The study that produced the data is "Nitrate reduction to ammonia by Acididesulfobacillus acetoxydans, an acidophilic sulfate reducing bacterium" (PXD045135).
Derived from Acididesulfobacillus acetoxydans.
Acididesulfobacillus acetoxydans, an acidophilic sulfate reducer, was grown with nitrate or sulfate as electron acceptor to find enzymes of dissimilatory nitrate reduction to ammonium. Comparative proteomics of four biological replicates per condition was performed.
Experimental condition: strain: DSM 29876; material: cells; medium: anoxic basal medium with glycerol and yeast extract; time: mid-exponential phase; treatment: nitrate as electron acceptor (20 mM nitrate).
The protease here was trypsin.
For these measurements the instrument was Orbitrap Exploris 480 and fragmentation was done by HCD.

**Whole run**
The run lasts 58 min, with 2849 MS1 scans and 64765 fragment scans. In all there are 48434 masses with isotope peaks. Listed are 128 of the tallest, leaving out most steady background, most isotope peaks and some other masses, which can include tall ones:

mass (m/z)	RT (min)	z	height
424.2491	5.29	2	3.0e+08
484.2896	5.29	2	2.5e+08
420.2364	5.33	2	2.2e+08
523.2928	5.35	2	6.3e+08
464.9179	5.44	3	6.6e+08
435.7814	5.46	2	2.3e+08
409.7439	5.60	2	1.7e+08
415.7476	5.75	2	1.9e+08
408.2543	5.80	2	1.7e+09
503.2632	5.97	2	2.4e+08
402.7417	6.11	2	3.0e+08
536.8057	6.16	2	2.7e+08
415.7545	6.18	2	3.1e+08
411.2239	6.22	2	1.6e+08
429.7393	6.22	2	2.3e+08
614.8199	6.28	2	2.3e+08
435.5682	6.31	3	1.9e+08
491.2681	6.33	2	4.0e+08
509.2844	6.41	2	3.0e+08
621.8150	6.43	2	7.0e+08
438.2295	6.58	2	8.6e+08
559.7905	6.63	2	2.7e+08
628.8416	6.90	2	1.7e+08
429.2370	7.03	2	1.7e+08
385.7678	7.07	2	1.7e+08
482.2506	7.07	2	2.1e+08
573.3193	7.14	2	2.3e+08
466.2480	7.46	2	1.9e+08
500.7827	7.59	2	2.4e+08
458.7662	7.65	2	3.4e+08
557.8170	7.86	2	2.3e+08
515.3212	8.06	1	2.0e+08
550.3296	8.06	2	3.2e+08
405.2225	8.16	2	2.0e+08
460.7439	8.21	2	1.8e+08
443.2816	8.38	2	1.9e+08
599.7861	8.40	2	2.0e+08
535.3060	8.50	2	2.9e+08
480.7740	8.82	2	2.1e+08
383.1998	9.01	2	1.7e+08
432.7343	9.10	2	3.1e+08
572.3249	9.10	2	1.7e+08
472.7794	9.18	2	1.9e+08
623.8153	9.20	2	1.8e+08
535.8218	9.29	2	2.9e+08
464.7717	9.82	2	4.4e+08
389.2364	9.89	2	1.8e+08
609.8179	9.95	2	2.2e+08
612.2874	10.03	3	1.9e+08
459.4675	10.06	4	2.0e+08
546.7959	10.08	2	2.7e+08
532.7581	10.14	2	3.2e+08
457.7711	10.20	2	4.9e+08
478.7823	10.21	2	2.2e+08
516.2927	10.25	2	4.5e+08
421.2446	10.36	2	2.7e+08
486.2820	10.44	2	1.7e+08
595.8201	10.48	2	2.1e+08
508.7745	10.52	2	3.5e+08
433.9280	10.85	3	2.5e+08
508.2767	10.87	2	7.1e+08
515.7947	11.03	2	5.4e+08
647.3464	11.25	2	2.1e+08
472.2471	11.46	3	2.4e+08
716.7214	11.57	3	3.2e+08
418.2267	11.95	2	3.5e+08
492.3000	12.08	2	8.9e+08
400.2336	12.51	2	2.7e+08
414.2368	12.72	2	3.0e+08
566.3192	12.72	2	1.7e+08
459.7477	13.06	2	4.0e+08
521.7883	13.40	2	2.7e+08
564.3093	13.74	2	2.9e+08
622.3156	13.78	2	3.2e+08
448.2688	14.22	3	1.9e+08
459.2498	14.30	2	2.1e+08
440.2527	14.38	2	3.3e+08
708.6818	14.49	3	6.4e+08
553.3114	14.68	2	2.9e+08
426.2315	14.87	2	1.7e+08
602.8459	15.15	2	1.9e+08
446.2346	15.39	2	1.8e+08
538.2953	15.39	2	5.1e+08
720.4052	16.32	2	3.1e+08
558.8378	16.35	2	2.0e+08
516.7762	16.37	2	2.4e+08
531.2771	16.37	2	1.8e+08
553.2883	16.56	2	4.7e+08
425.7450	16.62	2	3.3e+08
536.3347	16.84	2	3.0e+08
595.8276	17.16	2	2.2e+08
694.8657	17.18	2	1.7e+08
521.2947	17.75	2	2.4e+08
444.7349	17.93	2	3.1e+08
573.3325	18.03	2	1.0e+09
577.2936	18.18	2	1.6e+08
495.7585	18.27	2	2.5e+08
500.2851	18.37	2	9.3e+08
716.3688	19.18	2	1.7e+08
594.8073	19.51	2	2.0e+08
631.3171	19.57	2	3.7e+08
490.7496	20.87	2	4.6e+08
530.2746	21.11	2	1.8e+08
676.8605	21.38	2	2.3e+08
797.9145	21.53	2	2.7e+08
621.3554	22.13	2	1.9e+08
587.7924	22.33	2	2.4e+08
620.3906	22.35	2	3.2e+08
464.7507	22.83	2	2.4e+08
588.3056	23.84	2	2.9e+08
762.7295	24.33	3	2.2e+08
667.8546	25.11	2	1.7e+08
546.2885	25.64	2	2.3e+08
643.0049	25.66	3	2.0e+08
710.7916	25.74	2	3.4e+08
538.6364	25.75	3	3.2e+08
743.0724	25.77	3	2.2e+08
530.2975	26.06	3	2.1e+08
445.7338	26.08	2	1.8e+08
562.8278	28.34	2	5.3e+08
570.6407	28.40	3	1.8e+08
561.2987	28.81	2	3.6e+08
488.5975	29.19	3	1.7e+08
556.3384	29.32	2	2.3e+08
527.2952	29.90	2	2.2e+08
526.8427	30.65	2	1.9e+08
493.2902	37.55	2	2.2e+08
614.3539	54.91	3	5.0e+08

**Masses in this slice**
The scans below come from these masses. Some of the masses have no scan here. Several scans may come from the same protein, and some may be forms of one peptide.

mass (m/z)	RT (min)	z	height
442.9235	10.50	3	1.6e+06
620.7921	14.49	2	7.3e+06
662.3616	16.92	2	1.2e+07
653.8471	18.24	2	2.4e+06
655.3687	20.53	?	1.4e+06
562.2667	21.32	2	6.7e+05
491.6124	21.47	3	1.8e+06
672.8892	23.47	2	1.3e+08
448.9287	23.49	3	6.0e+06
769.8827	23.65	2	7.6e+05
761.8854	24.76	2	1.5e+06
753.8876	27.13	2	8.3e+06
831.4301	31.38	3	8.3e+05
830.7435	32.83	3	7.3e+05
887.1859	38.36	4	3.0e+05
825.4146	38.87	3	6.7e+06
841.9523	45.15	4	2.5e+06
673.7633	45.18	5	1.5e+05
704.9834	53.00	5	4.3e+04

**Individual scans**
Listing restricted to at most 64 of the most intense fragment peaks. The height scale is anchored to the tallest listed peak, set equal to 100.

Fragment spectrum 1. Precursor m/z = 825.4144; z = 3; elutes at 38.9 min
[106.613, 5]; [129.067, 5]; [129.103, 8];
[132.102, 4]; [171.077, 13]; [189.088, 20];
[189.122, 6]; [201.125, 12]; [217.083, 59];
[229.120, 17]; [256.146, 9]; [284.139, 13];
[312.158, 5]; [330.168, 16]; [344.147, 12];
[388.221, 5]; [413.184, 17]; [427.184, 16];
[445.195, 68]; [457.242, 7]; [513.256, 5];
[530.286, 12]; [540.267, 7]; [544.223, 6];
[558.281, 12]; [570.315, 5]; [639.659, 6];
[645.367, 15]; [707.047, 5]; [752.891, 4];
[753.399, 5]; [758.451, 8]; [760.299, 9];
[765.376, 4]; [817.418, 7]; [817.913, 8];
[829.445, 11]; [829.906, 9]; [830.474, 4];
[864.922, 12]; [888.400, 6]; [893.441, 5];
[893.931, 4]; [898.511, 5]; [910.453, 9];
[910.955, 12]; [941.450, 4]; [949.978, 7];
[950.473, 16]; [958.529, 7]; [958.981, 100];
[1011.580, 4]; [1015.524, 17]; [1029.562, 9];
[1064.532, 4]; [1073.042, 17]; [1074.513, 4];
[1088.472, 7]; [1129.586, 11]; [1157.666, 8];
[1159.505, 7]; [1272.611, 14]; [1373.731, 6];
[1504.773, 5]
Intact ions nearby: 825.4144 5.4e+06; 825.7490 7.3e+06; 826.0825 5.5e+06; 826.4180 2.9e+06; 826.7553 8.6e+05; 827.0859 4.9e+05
Matched peaks:
internal AG 129.067
y1 132.102
a2 189.088
y2 189.122
internal DL-CO 201.125
b2 217.083
internal DL 229.120
internal PW-CO 256.146
internal PW 284.139
b3-H2O 312.158
b3 330.168
internal DLD 344.147
y4 388.221
internal PWE 413.184
b4-H2O 427.184
b4 445.195
internal KEQA 457.242
a5 530.286
b5-H2O 540.267
internal PWEM 544.223
b5 558.281
y6 645.367
y14^2+ 752.891
y14^2+ 13C 753.399
y7 758.451
internal PWEMTD 760.299
y15^2+ 817.418
y15^2+ 13C 817.913
y16^2+ 910.453
y16^2+ 13C 910.955
y17-H2O^2+ 949.978
y17-NH3^2+ 950.473
y9 958.529
y17^2+ 958.981
y18^2+ 1015.524
y10 1029.562
y19-NH3^2+ 1064.532
y19^2+ 1073.042
y20^2+ 1129.586
y11 1157.666
y13 1373.731
y14 1504.773
Match: TDLDLPWEMTDKAEALKEQAGL
P(correct): 99%
Could also be: n/a
From: S-adenosylmethionine synthase (metK, A0A8S0X6W3)

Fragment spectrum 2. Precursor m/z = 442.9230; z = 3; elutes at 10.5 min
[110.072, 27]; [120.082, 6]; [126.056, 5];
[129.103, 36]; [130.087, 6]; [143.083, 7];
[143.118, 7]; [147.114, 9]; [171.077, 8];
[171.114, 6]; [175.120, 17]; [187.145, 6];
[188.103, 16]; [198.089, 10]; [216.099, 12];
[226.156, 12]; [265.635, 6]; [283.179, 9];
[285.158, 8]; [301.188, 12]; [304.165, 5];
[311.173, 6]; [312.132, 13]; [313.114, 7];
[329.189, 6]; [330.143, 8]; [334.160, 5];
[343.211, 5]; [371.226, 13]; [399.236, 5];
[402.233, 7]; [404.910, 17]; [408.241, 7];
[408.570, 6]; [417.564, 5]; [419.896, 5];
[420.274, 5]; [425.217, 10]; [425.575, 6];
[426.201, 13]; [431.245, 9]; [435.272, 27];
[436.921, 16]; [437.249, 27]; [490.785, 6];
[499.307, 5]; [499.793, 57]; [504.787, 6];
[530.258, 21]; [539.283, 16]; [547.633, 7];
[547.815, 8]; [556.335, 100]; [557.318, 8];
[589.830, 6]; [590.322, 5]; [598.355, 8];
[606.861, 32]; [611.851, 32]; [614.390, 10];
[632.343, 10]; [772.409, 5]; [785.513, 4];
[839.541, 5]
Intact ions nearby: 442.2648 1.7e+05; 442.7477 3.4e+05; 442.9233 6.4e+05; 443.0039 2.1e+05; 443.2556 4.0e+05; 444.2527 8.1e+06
Matched peaks:
y1 175.120
a2 188.103
b2-H2O 198.089
b2 216.099
a3 301.188
b3-H2O 311.173
y3 343.211
y6^2+ 371.226
internal LER 399.236
y10^3+ 404.910
y7^2+ 435.272
precursor-H2O^3+ 436.921
precursor-NH3^3+ 437.249
y8-H2O^2+ 490.785
y8^2+ 499.793
y9^2+ 556.335
y10^2+ 606.861
Match: NTLEKLERPAR
P(correct): 99%
Could also be: n/a
From: HD/PDEase domain protein (DEACI_2357, A0A8S0X5I9)

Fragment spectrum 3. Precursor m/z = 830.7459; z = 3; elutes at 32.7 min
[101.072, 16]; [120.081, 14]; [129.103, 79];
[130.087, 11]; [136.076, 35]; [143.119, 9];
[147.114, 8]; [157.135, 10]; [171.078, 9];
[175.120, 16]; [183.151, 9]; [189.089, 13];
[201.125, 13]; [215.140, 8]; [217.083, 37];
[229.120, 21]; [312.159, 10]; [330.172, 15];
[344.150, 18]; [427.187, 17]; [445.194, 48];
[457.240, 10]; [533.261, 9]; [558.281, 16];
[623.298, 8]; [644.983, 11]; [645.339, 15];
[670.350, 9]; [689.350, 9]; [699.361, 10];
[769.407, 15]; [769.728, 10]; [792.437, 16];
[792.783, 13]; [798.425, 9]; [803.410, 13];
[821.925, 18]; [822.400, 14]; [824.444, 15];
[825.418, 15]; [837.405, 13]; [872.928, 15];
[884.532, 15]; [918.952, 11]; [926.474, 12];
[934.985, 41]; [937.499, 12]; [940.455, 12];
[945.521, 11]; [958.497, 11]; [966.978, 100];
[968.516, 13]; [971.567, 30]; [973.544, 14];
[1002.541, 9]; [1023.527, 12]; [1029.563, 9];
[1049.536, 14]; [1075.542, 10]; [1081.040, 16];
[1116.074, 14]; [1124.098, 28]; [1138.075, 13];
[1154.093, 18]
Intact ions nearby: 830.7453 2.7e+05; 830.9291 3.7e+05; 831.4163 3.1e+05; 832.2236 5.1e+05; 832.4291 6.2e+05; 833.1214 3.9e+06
Relative to scan 1, this peptide measures about 15.99 Da heavier. The peaks in common include that scan's b2, b3, b4, b5 and y10. Moved by the same mass, divided by the ion's charge: that scan's y15^2+ to 825.418, y17^2+ to 966.978, y18^2+ to 1023.527, y19^2+ to 1081.040.
Matched peaks:
imm(Q) 101.072
a2 189.089
b2 217.083
b3-H2O 312.159
b3 330.172
internal DLD 344.150
b4-H2O 427.187
b4 445.194
b5 558.281
y15^2+ 825.418
y17-CH4SO^2+ 934.985
y17^2+ 966.978
y18^2+ 1023.527
y10 1029.563
y19^2+ 1081.040
Match: TDLDLPWEM[+15.9949]TDKAEALKEQAGL
P(correct): 90%
Could also be: n/a
From: S-adenosylmethionine synthase (metK, A0A8S0X6W3)

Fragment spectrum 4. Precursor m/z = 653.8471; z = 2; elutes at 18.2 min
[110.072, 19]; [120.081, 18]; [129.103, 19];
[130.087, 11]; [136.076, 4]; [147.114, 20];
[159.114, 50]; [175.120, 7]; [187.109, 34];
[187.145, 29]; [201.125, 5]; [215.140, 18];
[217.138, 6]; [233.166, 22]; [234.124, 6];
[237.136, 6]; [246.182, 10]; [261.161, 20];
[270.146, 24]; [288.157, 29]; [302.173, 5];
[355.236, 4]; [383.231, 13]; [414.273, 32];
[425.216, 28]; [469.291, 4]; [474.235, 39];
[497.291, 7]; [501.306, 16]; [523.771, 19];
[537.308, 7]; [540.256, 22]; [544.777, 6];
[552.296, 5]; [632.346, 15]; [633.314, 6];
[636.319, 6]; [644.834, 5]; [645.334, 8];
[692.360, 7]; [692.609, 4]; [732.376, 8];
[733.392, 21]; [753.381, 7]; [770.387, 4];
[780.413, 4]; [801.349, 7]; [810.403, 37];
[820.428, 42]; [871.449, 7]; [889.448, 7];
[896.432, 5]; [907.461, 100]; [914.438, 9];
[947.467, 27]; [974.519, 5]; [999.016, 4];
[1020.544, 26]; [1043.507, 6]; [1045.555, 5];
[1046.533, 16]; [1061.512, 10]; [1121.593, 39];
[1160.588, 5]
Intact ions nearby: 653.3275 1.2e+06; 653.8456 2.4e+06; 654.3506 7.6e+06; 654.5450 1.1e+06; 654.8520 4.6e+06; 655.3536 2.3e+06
Matched peaks:
imm(H) 110.072
imm(F) 120.081
y1-H2O 129.103
y1-NH3 130.087
y1 147.114
a2 233.166
y2 246.182
b2 261.161
y9^2+ 474.235
b4 497.291
y10^2+ 523.771
y5 537.308
precursor-NH3^2+ 645.334
y7 753.381
b7 770.387
y8 810.403
b9-H2O 896.432
b9 914.438
y9 947.467
b10-H2O 1043.507
y10 1046.533
b10 1061.512
b11 1160.588
Match: FIVHGTDGSFVK
P(correct): 99%
Could also be: n/a
From: Oxidoreductase domain protein (DEACI_0486, A0A8S0Y4U3)
Likely co-fragmented peptide: SVTLSSTMSPAVK (2+, m/z 654.35): b2 187.109, b3 288.157, y4 414.273, y5 501.306, y6 632.346, y7 733.392, y8 820.428, y9 907.461, y10 1020.544, y11 1121.593

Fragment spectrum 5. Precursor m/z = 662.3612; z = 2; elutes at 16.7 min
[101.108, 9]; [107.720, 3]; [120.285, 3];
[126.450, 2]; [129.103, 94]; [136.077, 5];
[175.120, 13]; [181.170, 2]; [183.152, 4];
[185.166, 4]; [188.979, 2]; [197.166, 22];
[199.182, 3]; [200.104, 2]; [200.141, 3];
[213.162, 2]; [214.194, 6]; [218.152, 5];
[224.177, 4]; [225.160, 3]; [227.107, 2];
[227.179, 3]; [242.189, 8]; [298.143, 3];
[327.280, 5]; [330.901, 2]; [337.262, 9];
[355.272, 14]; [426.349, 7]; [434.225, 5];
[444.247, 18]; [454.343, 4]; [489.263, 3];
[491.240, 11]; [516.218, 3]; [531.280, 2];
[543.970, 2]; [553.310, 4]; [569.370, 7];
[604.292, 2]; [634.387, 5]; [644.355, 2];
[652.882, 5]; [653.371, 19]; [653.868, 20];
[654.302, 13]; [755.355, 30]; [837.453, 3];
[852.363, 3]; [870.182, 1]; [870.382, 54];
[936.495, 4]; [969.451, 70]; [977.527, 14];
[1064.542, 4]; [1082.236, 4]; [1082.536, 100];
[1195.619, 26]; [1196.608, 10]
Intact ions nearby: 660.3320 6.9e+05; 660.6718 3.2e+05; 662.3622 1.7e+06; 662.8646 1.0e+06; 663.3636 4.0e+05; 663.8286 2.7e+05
Matched peaks:
a1 101.108
imm(Y) 136.077
y1 175.120
internal IV-CO 185.166
internal II-CO 199.182
internal IV 213.162
a2 214.194
b2-H2O 224.177
b2-NH3 225.160
internal II 227.179
b2 242.189
a3 327.280
b3-H2O 337.262
b3 355.272
a4 426.349
y4 434.225
b4 454.343
y5 491.240
b5 569.370
y6 654.302
y7 755.355
y8-H2O 852.363
y8 870.382
y9 969.451
y10 1082.536
y11 1195.619
Match: KIIVDTYGGMAR
P(correct): 99%
Could also be: n/a
From: S-adenosylmethionine synthase (metK, A0A8S0X6W3)

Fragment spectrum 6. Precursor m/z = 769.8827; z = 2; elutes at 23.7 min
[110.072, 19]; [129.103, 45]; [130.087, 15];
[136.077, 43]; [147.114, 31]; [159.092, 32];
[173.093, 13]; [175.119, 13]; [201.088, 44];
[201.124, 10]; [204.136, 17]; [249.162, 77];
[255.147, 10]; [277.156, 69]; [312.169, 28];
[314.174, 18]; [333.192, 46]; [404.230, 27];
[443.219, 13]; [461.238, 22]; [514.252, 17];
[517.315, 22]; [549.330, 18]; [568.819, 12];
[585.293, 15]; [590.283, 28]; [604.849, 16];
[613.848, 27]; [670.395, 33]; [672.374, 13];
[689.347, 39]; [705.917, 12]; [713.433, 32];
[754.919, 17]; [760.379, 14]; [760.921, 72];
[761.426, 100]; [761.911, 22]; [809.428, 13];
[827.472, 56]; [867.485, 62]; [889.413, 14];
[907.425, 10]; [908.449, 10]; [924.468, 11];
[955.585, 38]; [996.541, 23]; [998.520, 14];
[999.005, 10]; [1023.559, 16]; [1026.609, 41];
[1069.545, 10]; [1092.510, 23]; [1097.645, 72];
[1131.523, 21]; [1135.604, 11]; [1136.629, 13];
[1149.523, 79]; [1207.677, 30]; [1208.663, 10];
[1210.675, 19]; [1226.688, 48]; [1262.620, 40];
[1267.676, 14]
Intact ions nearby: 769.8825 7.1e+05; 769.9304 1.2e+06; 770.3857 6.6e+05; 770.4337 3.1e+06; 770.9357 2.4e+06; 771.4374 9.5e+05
Matched peaks:
y1-H2O 129.103
y1-NH3 130.087
imm(Y) 136.077
y1 147.114
imm(W) 159.092
y2 204.136
a2 249.162
b2 277.156
y5 461.238
y6 590.283
y7 689.347
y8-H2O 889.413
y8 907.425
y10 1092.510
y11-H2O 1131.523
y11 1149.523
y12 1262.620
Match: LYIGGQW[+31.9898]VEGAEGK
P(correct): 90%
Could also be: n/a
From: Aldehyde dehydrogenase B (DEACI_0771, A0A8S0WW96)

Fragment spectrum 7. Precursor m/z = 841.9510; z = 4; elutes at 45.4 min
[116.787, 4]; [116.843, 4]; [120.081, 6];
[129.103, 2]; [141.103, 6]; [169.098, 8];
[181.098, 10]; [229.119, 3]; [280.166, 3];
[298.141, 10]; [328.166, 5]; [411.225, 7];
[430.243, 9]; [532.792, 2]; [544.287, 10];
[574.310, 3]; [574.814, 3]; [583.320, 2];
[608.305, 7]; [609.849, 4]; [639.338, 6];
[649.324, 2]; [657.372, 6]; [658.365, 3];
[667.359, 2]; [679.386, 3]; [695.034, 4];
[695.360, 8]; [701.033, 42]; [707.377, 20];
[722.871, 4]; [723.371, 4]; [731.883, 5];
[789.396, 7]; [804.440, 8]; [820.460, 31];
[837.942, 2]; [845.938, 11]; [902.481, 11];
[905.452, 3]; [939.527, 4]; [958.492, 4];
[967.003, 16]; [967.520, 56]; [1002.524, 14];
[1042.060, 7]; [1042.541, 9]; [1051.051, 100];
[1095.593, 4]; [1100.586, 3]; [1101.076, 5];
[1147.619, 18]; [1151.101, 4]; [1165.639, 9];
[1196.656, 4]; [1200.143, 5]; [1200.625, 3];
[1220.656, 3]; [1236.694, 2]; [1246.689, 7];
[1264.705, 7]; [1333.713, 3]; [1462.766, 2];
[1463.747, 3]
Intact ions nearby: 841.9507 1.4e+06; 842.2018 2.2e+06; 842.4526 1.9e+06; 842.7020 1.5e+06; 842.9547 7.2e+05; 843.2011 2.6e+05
Matched peaks:
imm(F) 120.081
internal PA-CO 141.103
internal PA 169.098
b2 229.119
internal PAE 298.141
internal PAEL 411.225
y4 430.243
b9^2+ 532.792
y5 544.287
b10-H2O^2+ 574.310
b10-H2O^2+ 13C 574.814
b10^2+ 583.320
b5 608.305
internal PAELLD 639.338
y6 657.372
y11^2+ 667.359
a6 679.386
y18^3+ 701.033
b6 707.377
y12-H2O^2+ 722.871
y12-NH3^2+ 723.371
y12^2+ 731.883
y13^2+ 789.396
y7 804.440
b7 820.460
y14^2+ 845.938
y15^2+ 902.481
y16-NH3^2+ 958.492
y16^2+ 967.003
b8 967.520
y17^2+ 1002.524
y18-NH3^2+ 1042.541
y18^2+ 1051.051
y9 1095.593
y19^2+ 1100.586
b10-H2O 1147.619
y20^2+ 1151.101
b10 1165.639
y10 1196.656
b11-H2O 1246.689
b11 1264.705
y11 1333.713
y12 1462.766
Match: DLLEHVIFPTVPAELLDEHTKYFINPTGR
P(correct): 99%
Could also be: n/a
From: S-adenosylmethionine synthase (metK, A0A8S0X6W3)

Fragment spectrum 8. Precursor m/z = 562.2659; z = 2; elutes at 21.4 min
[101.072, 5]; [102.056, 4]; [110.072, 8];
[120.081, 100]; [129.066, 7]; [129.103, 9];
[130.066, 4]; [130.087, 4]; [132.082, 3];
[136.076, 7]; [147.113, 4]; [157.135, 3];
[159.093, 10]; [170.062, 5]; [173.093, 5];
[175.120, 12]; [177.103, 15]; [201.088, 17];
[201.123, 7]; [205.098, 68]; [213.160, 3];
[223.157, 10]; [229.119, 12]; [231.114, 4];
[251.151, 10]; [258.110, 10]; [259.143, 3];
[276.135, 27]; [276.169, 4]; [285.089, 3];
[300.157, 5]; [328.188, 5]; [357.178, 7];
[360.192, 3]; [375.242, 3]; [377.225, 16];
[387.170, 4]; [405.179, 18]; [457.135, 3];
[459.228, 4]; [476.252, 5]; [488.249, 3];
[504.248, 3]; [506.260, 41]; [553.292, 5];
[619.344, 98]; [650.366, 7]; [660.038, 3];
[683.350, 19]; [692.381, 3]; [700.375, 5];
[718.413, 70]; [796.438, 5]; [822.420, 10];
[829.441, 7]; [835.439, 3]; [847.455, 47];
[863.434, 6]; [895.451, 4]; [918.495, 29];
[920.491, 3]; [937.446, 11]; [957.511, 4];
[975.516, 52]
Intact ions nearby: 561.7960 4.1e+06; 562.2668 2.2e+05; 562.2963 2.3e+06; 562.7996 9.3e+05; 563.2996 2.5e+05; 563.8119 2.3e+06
Matched peaks:
imm(Q) 101.072
imm(F) 120.081
imm(W) 159.093
y1 175.120
y3 375.242
y5 650.366
y7 822.420
y8 937.446
Match: WDGDFQTVR
P(correct): 95%
Could also be: n/a
From: Oxidoreductase domain protein (DEACI_0486, A0A8S0Y4U3)
Likely co-fragmented peptide: FGAEVLETTR (2+, m/z 561.79): b2 205.098, b3 276.135, y2 276.169, b4 405.179, b5 504.248, y4 506.260, y5 619.344, y6 718.413, y7 847.455, y8 918.495, y9 975.516

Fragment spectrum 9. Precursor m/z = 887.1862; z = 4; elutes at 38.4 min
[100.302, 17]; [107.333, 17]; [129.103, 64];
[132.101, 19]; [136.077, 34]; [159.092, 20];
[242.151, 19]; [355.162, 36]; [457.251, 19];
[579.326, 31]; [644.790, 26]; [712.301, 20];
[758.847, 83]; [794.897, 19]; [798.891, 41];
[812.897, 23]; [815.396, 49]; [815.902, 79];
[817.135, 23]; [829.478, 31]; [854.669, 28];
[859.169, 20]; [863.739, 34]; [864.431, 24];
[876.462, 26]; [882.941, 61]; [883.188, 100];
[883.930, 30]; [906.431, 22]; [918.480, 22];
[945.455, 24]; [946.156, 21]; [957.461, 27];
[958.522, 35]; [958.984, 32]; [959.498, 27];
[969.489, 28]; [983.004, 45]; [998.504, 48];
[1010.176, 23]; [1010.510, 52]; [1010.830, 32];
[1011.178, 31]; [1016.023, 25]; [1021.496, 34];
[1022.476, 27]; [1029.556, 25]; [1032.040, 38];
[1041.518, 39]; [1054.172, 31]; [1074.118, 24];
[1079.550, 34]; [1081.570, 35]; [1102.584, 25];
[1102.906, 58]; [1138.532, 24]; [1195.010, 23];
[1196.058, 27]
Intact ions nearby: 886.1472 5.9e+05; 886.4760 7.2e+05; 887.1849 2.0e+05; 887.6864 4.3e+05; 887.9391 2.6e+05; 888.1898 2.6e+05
Compared with scan 1, this peptide measures about 1071.49 Da heavier. Recurring here: that scan's y1, y9, y10 and y17^2+.
Matched peaks:
y1 132.101
imm(Y) 136.077
imm(W) 159.092
y3-H2O 242.151
b4 355.162
y11^2+ 579.326
b12^2+ 644.790
b7 712.301
b14^2+ 758.847
b15^2+ 815.396
b15^2+ 13C 815.902
y8 829.478
precursor-NH3^4+ 882.941
precursor-NH3^4+ 13C 883.188
b24^3+ 906.431
y25^3+ 945.455
y9 958.522
y17^2+ 958.984
y27^3+ 1010.176
y27^3+ 13C 1010.510
y10 1029.556
b21^2+ 1195.010
Match: [-17.0265]-QTAAYGHFGRTDLDLPWEMTDKAEALKEQAGL
P(correct): 90%
Could also be: n/a
From: S-adenosylmethionine synthase (metK, A0A8S0X6W3)

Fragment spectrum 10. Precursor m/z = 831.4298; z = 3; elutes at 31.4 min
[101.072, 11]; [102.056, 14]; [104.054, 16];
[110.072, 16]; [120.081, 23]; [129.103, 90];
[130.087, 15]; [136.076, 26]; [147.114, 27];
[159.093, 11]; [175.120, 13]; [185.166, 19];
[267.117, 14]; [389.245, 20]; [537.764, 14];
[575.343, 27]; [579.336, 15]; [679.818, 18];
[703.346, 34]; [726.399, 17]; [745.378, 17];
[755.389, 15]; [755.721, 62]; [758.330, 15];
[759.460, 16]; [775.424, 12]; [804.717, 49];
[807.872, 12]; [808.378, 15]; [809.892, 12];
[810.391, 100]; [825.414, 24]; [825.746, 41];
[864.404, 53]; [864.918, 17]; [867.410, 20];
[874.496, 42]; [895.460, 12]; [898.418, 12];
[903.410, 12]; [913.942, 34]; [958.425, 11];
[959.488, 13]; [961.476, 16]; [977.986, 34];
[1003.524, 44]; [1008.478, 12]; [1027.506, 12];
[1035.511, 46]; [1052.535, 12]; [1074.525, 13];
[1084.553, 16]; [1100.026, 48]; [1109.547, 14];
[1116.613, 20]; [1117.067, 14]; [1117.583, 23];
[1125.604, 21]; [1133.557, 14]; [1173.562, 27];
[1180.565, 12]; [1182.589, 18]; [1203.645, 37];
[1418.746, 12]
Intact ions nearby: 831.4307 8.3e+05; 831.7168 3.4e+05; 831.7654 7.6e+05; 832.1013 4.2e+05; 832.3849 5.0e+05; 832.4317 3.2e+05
Matched peaks:
imm(Q) 101.072
imm(E) 102.056
imm(M) 104.054
y1-H2O 129.103
y1-NH3 130.087
y1 147.114
y3 389.245
b9^2+ 537.764
y5 575.343
b13-H2O^2+ 679.818
b6 703.346
b14^2+ 745.378
y7 759.460
b15^2+ 809.892
precursor-H2O^3+ 825.414
precursor-NH3^3+ 825.746
b16^2+ 867.410
y8 874.496
y17^2+ 895.460
b8 959.488
y9 1003.524
b20^2+ 1052.535
b9 1074.525
y10 1116.613
y21^2+ 1117.067
b22^2+ 1173.562
y22^2+ 1182.589
y11 1203.645
y14 1418.746
Match: KMENTVKQDSGASLEDALSVLEK
P(correct): 99%
Could also be: n/a
From: Papain cysteine protease (DEACI_0557, A0A8S0XBP0)

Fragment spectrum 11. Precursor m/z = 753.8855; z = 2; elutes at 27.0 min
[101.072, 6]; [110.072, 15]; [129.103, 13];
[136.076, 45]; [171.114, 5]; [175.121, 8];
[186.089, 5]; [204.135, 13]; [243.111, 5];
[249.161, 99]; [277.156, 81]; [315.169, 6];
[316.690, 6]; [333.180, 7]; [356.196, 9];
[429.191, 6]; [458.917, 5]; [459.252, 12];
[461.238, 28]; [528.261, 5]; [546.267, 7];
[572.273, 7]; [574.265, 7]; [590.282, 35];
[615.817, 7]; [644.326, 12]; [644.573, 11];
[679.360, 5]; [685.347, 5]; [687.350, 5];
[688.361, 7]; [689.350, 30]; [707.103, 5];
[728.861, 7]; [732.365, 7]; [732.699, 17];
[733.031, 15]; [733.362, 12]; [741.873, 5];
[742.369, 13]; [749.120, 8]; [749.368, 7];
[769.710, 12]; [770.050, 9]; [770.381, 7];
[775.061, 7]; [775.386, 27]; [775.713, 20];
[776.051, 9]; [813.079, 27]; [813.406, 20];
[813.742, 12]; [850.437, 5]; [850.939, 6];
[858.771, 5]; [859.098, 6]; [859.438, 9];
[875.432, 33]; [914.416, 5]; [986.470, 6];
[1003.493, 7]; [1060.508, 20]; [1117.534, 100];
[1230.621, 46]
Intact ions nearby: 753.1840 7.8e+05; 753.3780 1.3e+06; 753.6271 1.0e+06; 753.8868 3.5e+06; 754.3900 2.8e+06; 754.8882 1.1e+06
Against scan 6, the neutral mass is about 31.99 Da lighter. The peaks in common include scan 6's b2, y2, y5, y6 and y7. Moved by the same mass: scan 6's y8 to 875.432, y10 to 1060.508, y11 to 1117.534, y12 to 1230.621.
Matched peaks:
imm(Q) 101.072
y1-H2O 129.103
imm(Y) 136.076
internal IG 171.114
internal GQ 186.089
y2 204.135
internal GGQ 243.111
a2 249.161
b2 277.156
y3-H2O 315.169
y3 333.180
internal IGGQ 356.196
internal GGQW 429.191
y5 461.238
y6-H2O 572.273
y6 590.282
y12^2+ 615.817
y7 689.350
y8 875.432
y9-NH3 986.470
y9 1003.493
y10 1060.508
y11 1117.534
y12 1230.621
Match: LYIGGQWVEGAEGK
P(correct): 99%
Could also be: n/a
From: Aldehyde dehydrogenase B (DEACI_0771, A0A8S0WW96)

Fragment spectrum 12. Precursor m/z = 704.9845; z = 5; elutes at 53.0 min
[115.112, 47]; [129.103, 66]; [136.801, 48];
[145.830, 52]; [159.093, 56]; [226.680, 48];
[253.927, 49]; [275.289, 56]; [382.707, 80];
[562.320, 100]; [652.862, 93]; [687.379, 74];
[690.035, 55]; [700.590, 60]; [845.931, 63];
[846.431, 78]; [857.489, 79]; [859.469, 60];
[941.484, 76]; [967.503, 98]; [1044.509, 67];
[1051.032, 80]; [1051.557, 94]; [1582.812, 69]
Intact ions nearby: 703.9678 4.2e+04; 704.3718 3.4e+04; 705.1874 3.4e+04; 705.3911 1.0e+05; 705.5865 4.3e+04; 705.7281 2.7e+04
Matched peaks:
b6^2+ 382.707
b9^2+ 562.320
b11-NH3^2+ 652.862
y14^2+ 845.931
y14^2+ 13C 846.431
b15^2+ 859.469
y8 967.503
y18^2+ 1051.032
Match: RDLLEHVIFPTVPAELLDEHTKYFINPTGR
P(correct): 60%
Could also be: n/a
From: S-adenosylmethionine synthase (metK, A0A8S0X6W3), if the peptide is right

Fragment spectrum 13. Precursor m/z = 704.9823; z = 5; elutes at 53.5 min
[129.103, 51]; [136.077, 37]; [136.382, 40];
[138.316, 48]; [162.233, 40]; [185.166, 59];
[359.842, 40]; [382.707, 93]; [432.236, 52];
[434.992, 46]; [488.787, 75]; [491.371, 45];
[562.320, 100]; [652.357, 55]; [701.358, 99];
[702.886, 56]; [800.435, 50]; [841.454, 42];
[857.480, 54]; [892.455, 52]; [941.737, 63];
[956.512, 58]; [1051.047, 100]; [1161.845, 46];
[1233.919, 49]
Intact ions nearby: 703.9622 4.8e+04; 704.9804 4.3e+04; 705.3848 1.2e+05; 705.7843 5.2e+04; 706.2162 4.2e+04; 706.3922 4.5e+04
Matched peaks:
imm(Y) 136.077
b6^2+ 382.707
b7^2+ 432.236
b8^2+ 488.787
b9^2+ 562.320
b11-H2O^2+ 652.357
y18^2+ 1051.047
Match: RDLLEHVIFPTVPAELLDEHTKYFINPTGR
P(correct): 60%
Could also be: n/a
From: S-adenosylmethionine synthase (metK, A0A8S0X6W3), if the peptide is right

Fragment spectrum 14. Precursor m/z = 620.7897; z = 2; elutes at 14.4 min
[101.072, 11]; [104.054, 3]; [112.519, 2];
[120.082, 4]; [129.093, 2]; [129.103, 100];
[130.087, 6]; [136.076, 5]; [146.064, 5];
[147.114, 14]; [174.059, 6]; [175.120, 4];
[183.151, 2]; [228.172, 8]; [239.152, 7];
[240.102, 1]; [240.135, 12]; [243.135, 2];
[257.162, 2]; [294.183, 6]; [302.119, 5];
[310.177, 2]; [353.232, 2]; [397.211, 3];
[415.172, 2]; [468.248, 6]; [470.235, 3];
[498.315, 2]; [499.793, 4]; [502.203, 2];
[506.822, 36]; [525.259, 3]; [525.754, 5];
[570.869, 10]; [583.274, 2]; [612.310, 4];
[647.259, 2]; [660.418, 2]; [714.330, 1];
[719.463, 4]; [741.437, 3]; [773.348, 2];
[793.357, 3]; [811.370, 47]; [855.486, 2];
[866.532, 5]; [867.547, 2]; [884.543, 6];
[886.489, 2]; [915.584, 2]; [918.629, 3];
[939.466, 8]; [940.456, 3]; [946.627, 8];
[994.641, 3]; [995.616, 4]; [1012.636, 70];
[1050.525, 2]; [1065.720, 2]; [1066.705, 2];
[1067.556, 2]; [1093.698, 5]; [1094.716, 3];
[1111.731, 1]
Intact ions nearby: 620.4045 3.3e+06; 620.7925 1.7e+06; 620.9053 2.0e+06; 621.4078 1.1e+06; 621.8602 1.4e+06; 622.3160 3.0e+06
Matched peaks:
imm(Q) 101.072
imm(M) 104.054
y1-H2O 129.103
y1-NH3 130.087
imm(Y) 136.076
a1 146.064
y1 147.114
b1 174.059
b2 302.119
y2 310.177
y3 397.211
y4 468.248
y8^2+ 470.235
internal PMDAS 502.203
y9-H2O^2+ 525.259
y9-NH3^2+ 525.754
y5 583.274
y7-H2O 793.357
y7 811.370
y8 939.466
Match: [+42.0106]-MQKPMDASYK
P(correct): 99%
Could also be: n/a
From: Aldehyde dehydrogenase B (DEACI_0771, A0A8S0WW96)
Likely co-fragmented peptide: VKPVRPVGLFK (2+, m/z 620.40): b2 228.172, y2 294.183, y8 915.584, b9 946.627, y9 1012.636, b10 1093.698

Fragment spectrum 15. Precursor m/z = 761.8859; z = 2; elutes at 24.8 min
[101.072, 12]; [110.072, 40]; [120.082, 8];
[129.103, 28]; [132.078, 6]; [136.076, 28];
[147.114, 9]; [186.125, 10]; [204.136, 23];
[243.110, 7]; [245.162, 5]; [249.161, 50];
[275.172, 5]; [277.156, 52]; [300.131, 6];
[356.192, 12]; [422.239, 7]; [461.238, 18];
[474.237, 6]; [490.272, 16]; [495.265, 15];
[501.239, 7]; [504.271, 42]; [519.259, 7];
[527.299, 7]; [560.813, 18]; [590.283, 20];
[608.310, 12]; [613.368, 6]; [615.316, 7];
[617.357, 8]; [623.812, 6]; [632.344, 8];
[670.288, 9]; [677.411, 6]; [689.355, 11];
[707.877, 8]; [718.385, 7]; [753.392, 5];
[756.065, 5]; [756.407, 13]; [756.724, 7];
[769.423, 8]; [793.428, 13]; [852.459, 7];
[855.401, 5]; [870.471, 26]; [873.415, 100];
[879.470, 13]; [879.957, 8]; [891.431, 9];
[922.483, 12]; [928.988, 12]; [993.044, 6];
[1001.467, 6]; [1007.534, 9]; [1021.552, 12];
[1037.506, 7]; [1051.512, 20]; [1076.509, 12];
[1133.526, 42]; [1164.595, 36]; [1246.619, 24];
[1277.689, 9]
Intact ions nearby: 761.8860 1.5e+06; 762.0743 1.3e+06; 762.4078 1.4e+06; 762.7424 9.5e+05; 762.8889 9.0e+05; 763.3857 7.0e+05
Compared with scan 11, the neutral mass is about 16.00 Da heavier. Shared peaks include that scan's b2, y2, y5, y6 and y7. Moved by the same mass, divided by the ion's charge: that scan's y8 to 891.431, y10 to 1076.509, y11 to 1133.526, y12 to 1246.619, y12^2+ to 623.812.
Matched peaks:
imm(Q) 101.072
y1-H2O 129.103
imm(Y) 136.076
y1 147.114
y2-H2O 186.125
y2 204.136
internal GGQ 243.110
a2 249.161
b2 277.156
y5 461.238
y9-H2O^2+ 501.239
y6 590.283
b6-NH3 615.316
y12^2+ 623.812
b6 632.344
y7 689.355
y8-H2O 873.415
y8 891.431
y9-H2O 1001.467
y10 1076.509
y11 1133.526
y12 1246.619
Match: LYIGGQW[+15.9949]VEGAEGK
P(correct): 90%
Could also be: n/a
From: Aldehyde dehydrogenase B (DEACI_0771, A0A8S0WW96)

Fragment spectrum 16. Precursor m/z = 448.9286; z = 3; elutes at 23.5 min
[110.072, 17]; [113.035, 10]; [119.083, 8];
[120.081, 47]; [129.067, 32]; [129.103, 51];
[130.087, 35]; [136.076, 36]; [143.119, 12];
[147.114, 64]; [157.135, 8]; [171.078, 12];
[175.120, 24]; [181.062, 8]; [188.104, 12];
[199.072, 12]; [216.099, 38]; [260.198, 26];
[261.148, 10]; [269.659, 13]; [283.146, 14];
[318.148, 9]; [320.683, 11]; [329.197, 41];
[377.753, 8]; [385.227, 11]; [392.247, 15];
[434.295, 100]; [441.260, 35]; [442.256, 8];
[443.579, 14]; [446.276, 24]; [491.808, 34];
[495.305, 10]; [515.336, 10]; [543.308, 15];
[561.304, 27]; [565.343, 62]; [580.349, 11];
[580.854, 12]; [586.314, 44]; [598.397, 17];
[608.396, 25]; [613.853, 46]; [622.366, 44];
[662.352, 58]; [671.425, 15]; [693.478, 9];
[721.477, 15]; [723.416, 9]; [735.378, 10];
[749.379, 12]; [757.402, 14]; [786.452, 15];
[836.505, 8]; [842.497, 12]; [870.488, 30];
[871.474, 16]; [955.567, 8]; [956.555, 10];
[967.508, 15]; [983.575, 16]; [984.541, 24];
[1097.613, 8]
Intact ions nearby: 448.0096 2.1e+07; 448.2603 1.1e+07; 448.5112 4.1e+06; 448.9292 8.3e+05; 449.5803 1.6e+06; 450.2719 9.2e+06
Matched peaks:
imm(F) 120.081
y1-H2O 129.103
y1-NH3 130.087
y1 147.114
a2 188.104
b2-NH3 199.072
b2 216.099
y2 260.198
y7^2+ 377.753
y8^2+ 434.295
y9^2+ 491.808
y10^2+ 565.343
y6 598.397
y11-NH3^2+ 613.853
y11^2+ 622.366
Match: TNFDLRPAGIIK
P(correct): 99%
Could also be: n/a
From: S-adenosylmethionine synthase (metK, A0A8S0X6W3)

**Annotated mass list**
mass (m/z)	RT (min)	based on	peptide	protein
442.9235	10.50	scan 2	NTLEKLERPAR	HD/PDEase domain protein (A0A8S0X5I9)
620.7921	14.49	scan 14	[+42.0106]-MQKPMDASYK	Aldehyde dehydrogenase B (A0A8S0WW96)
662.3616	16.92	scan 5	KIIVDTYGGMAR	metK
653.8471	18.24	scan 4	FIVHGTDGSFVK	Oxidoreductase domain protein (A0A8S0Y4U3)
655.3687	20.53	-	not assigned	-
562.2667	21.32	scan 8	WDGDFQTVR	Oxidoreductase domain protein (A0A8S0Y4U3)
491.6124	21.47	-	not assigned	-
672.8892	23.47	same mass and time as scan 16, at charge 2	TNFDLRPAGIIK	metK
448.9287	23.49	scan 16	TNFDLRPAGIIK	metK
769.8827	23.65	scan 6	LYIGGQW[+31.9898]VEGAEGK	Aldehyde dehydrogenase B (A0A8S0WW96)
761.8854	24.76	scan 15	LYIGGQW[+15.9949]VEGAEGK	Aldehyde dehydrogenase B (A0A8S0WW96)
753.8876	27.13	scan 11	LYIGGQWVEGAEGK	Aldehyde dehydrogenase B (A0A8S0WW96)
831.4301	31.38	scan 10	KMENTVKQDSGASLEDALSVLEK	Papain cysteine protease (A0A8S0XBP0)
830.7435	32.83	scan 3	TDLDLPWEM[+15.9949]TDKAEALKEQAGL	metK
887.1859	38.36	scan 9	[-17.0265]-QTAAYGHFGRTDLDLPWEMTDKAEALKEQAGL	metK
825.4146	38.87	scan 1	TDLDLPWEMTDKAEALKEQAGL	metK
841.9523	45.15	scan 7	DLLEHVIFPTVPAELLDEHTKYFINPTGR	metK
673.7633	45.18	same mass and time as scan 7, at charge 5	DLLEHVIFPTVPAELLDEHTKYFINPTGR	metK
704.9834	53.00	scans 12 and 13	RDLLEHVIFPTVPAELLDEHTKYFINPTGR (uncertain)	metK, if the peptide is right

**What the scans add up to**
- Scans 1, 3, 5, 7, 9 and 16: 5 peptides of S-adenosylmethionine synthase (metK, A0A8S0X6W3). These scans cover residues 213-241, 257-268, 343-354 and 365-396 of its 396 residues. Scans 12 and 13 may belong here too.
- Scans 4 and 8: 2 peptides of Oxidoreductase domain protein (DEACI_0486, A0A8S0Y4U3). These scans cover residues 129-137 and 242-253 of its 354 residues.
- Scans 6, 11, 14 and 15: 2 peptides of Aldehyde dehydrogenase B (DEACI_0771, A0A8S0WW96). These scans cover residues 1-24 of its 491 residues.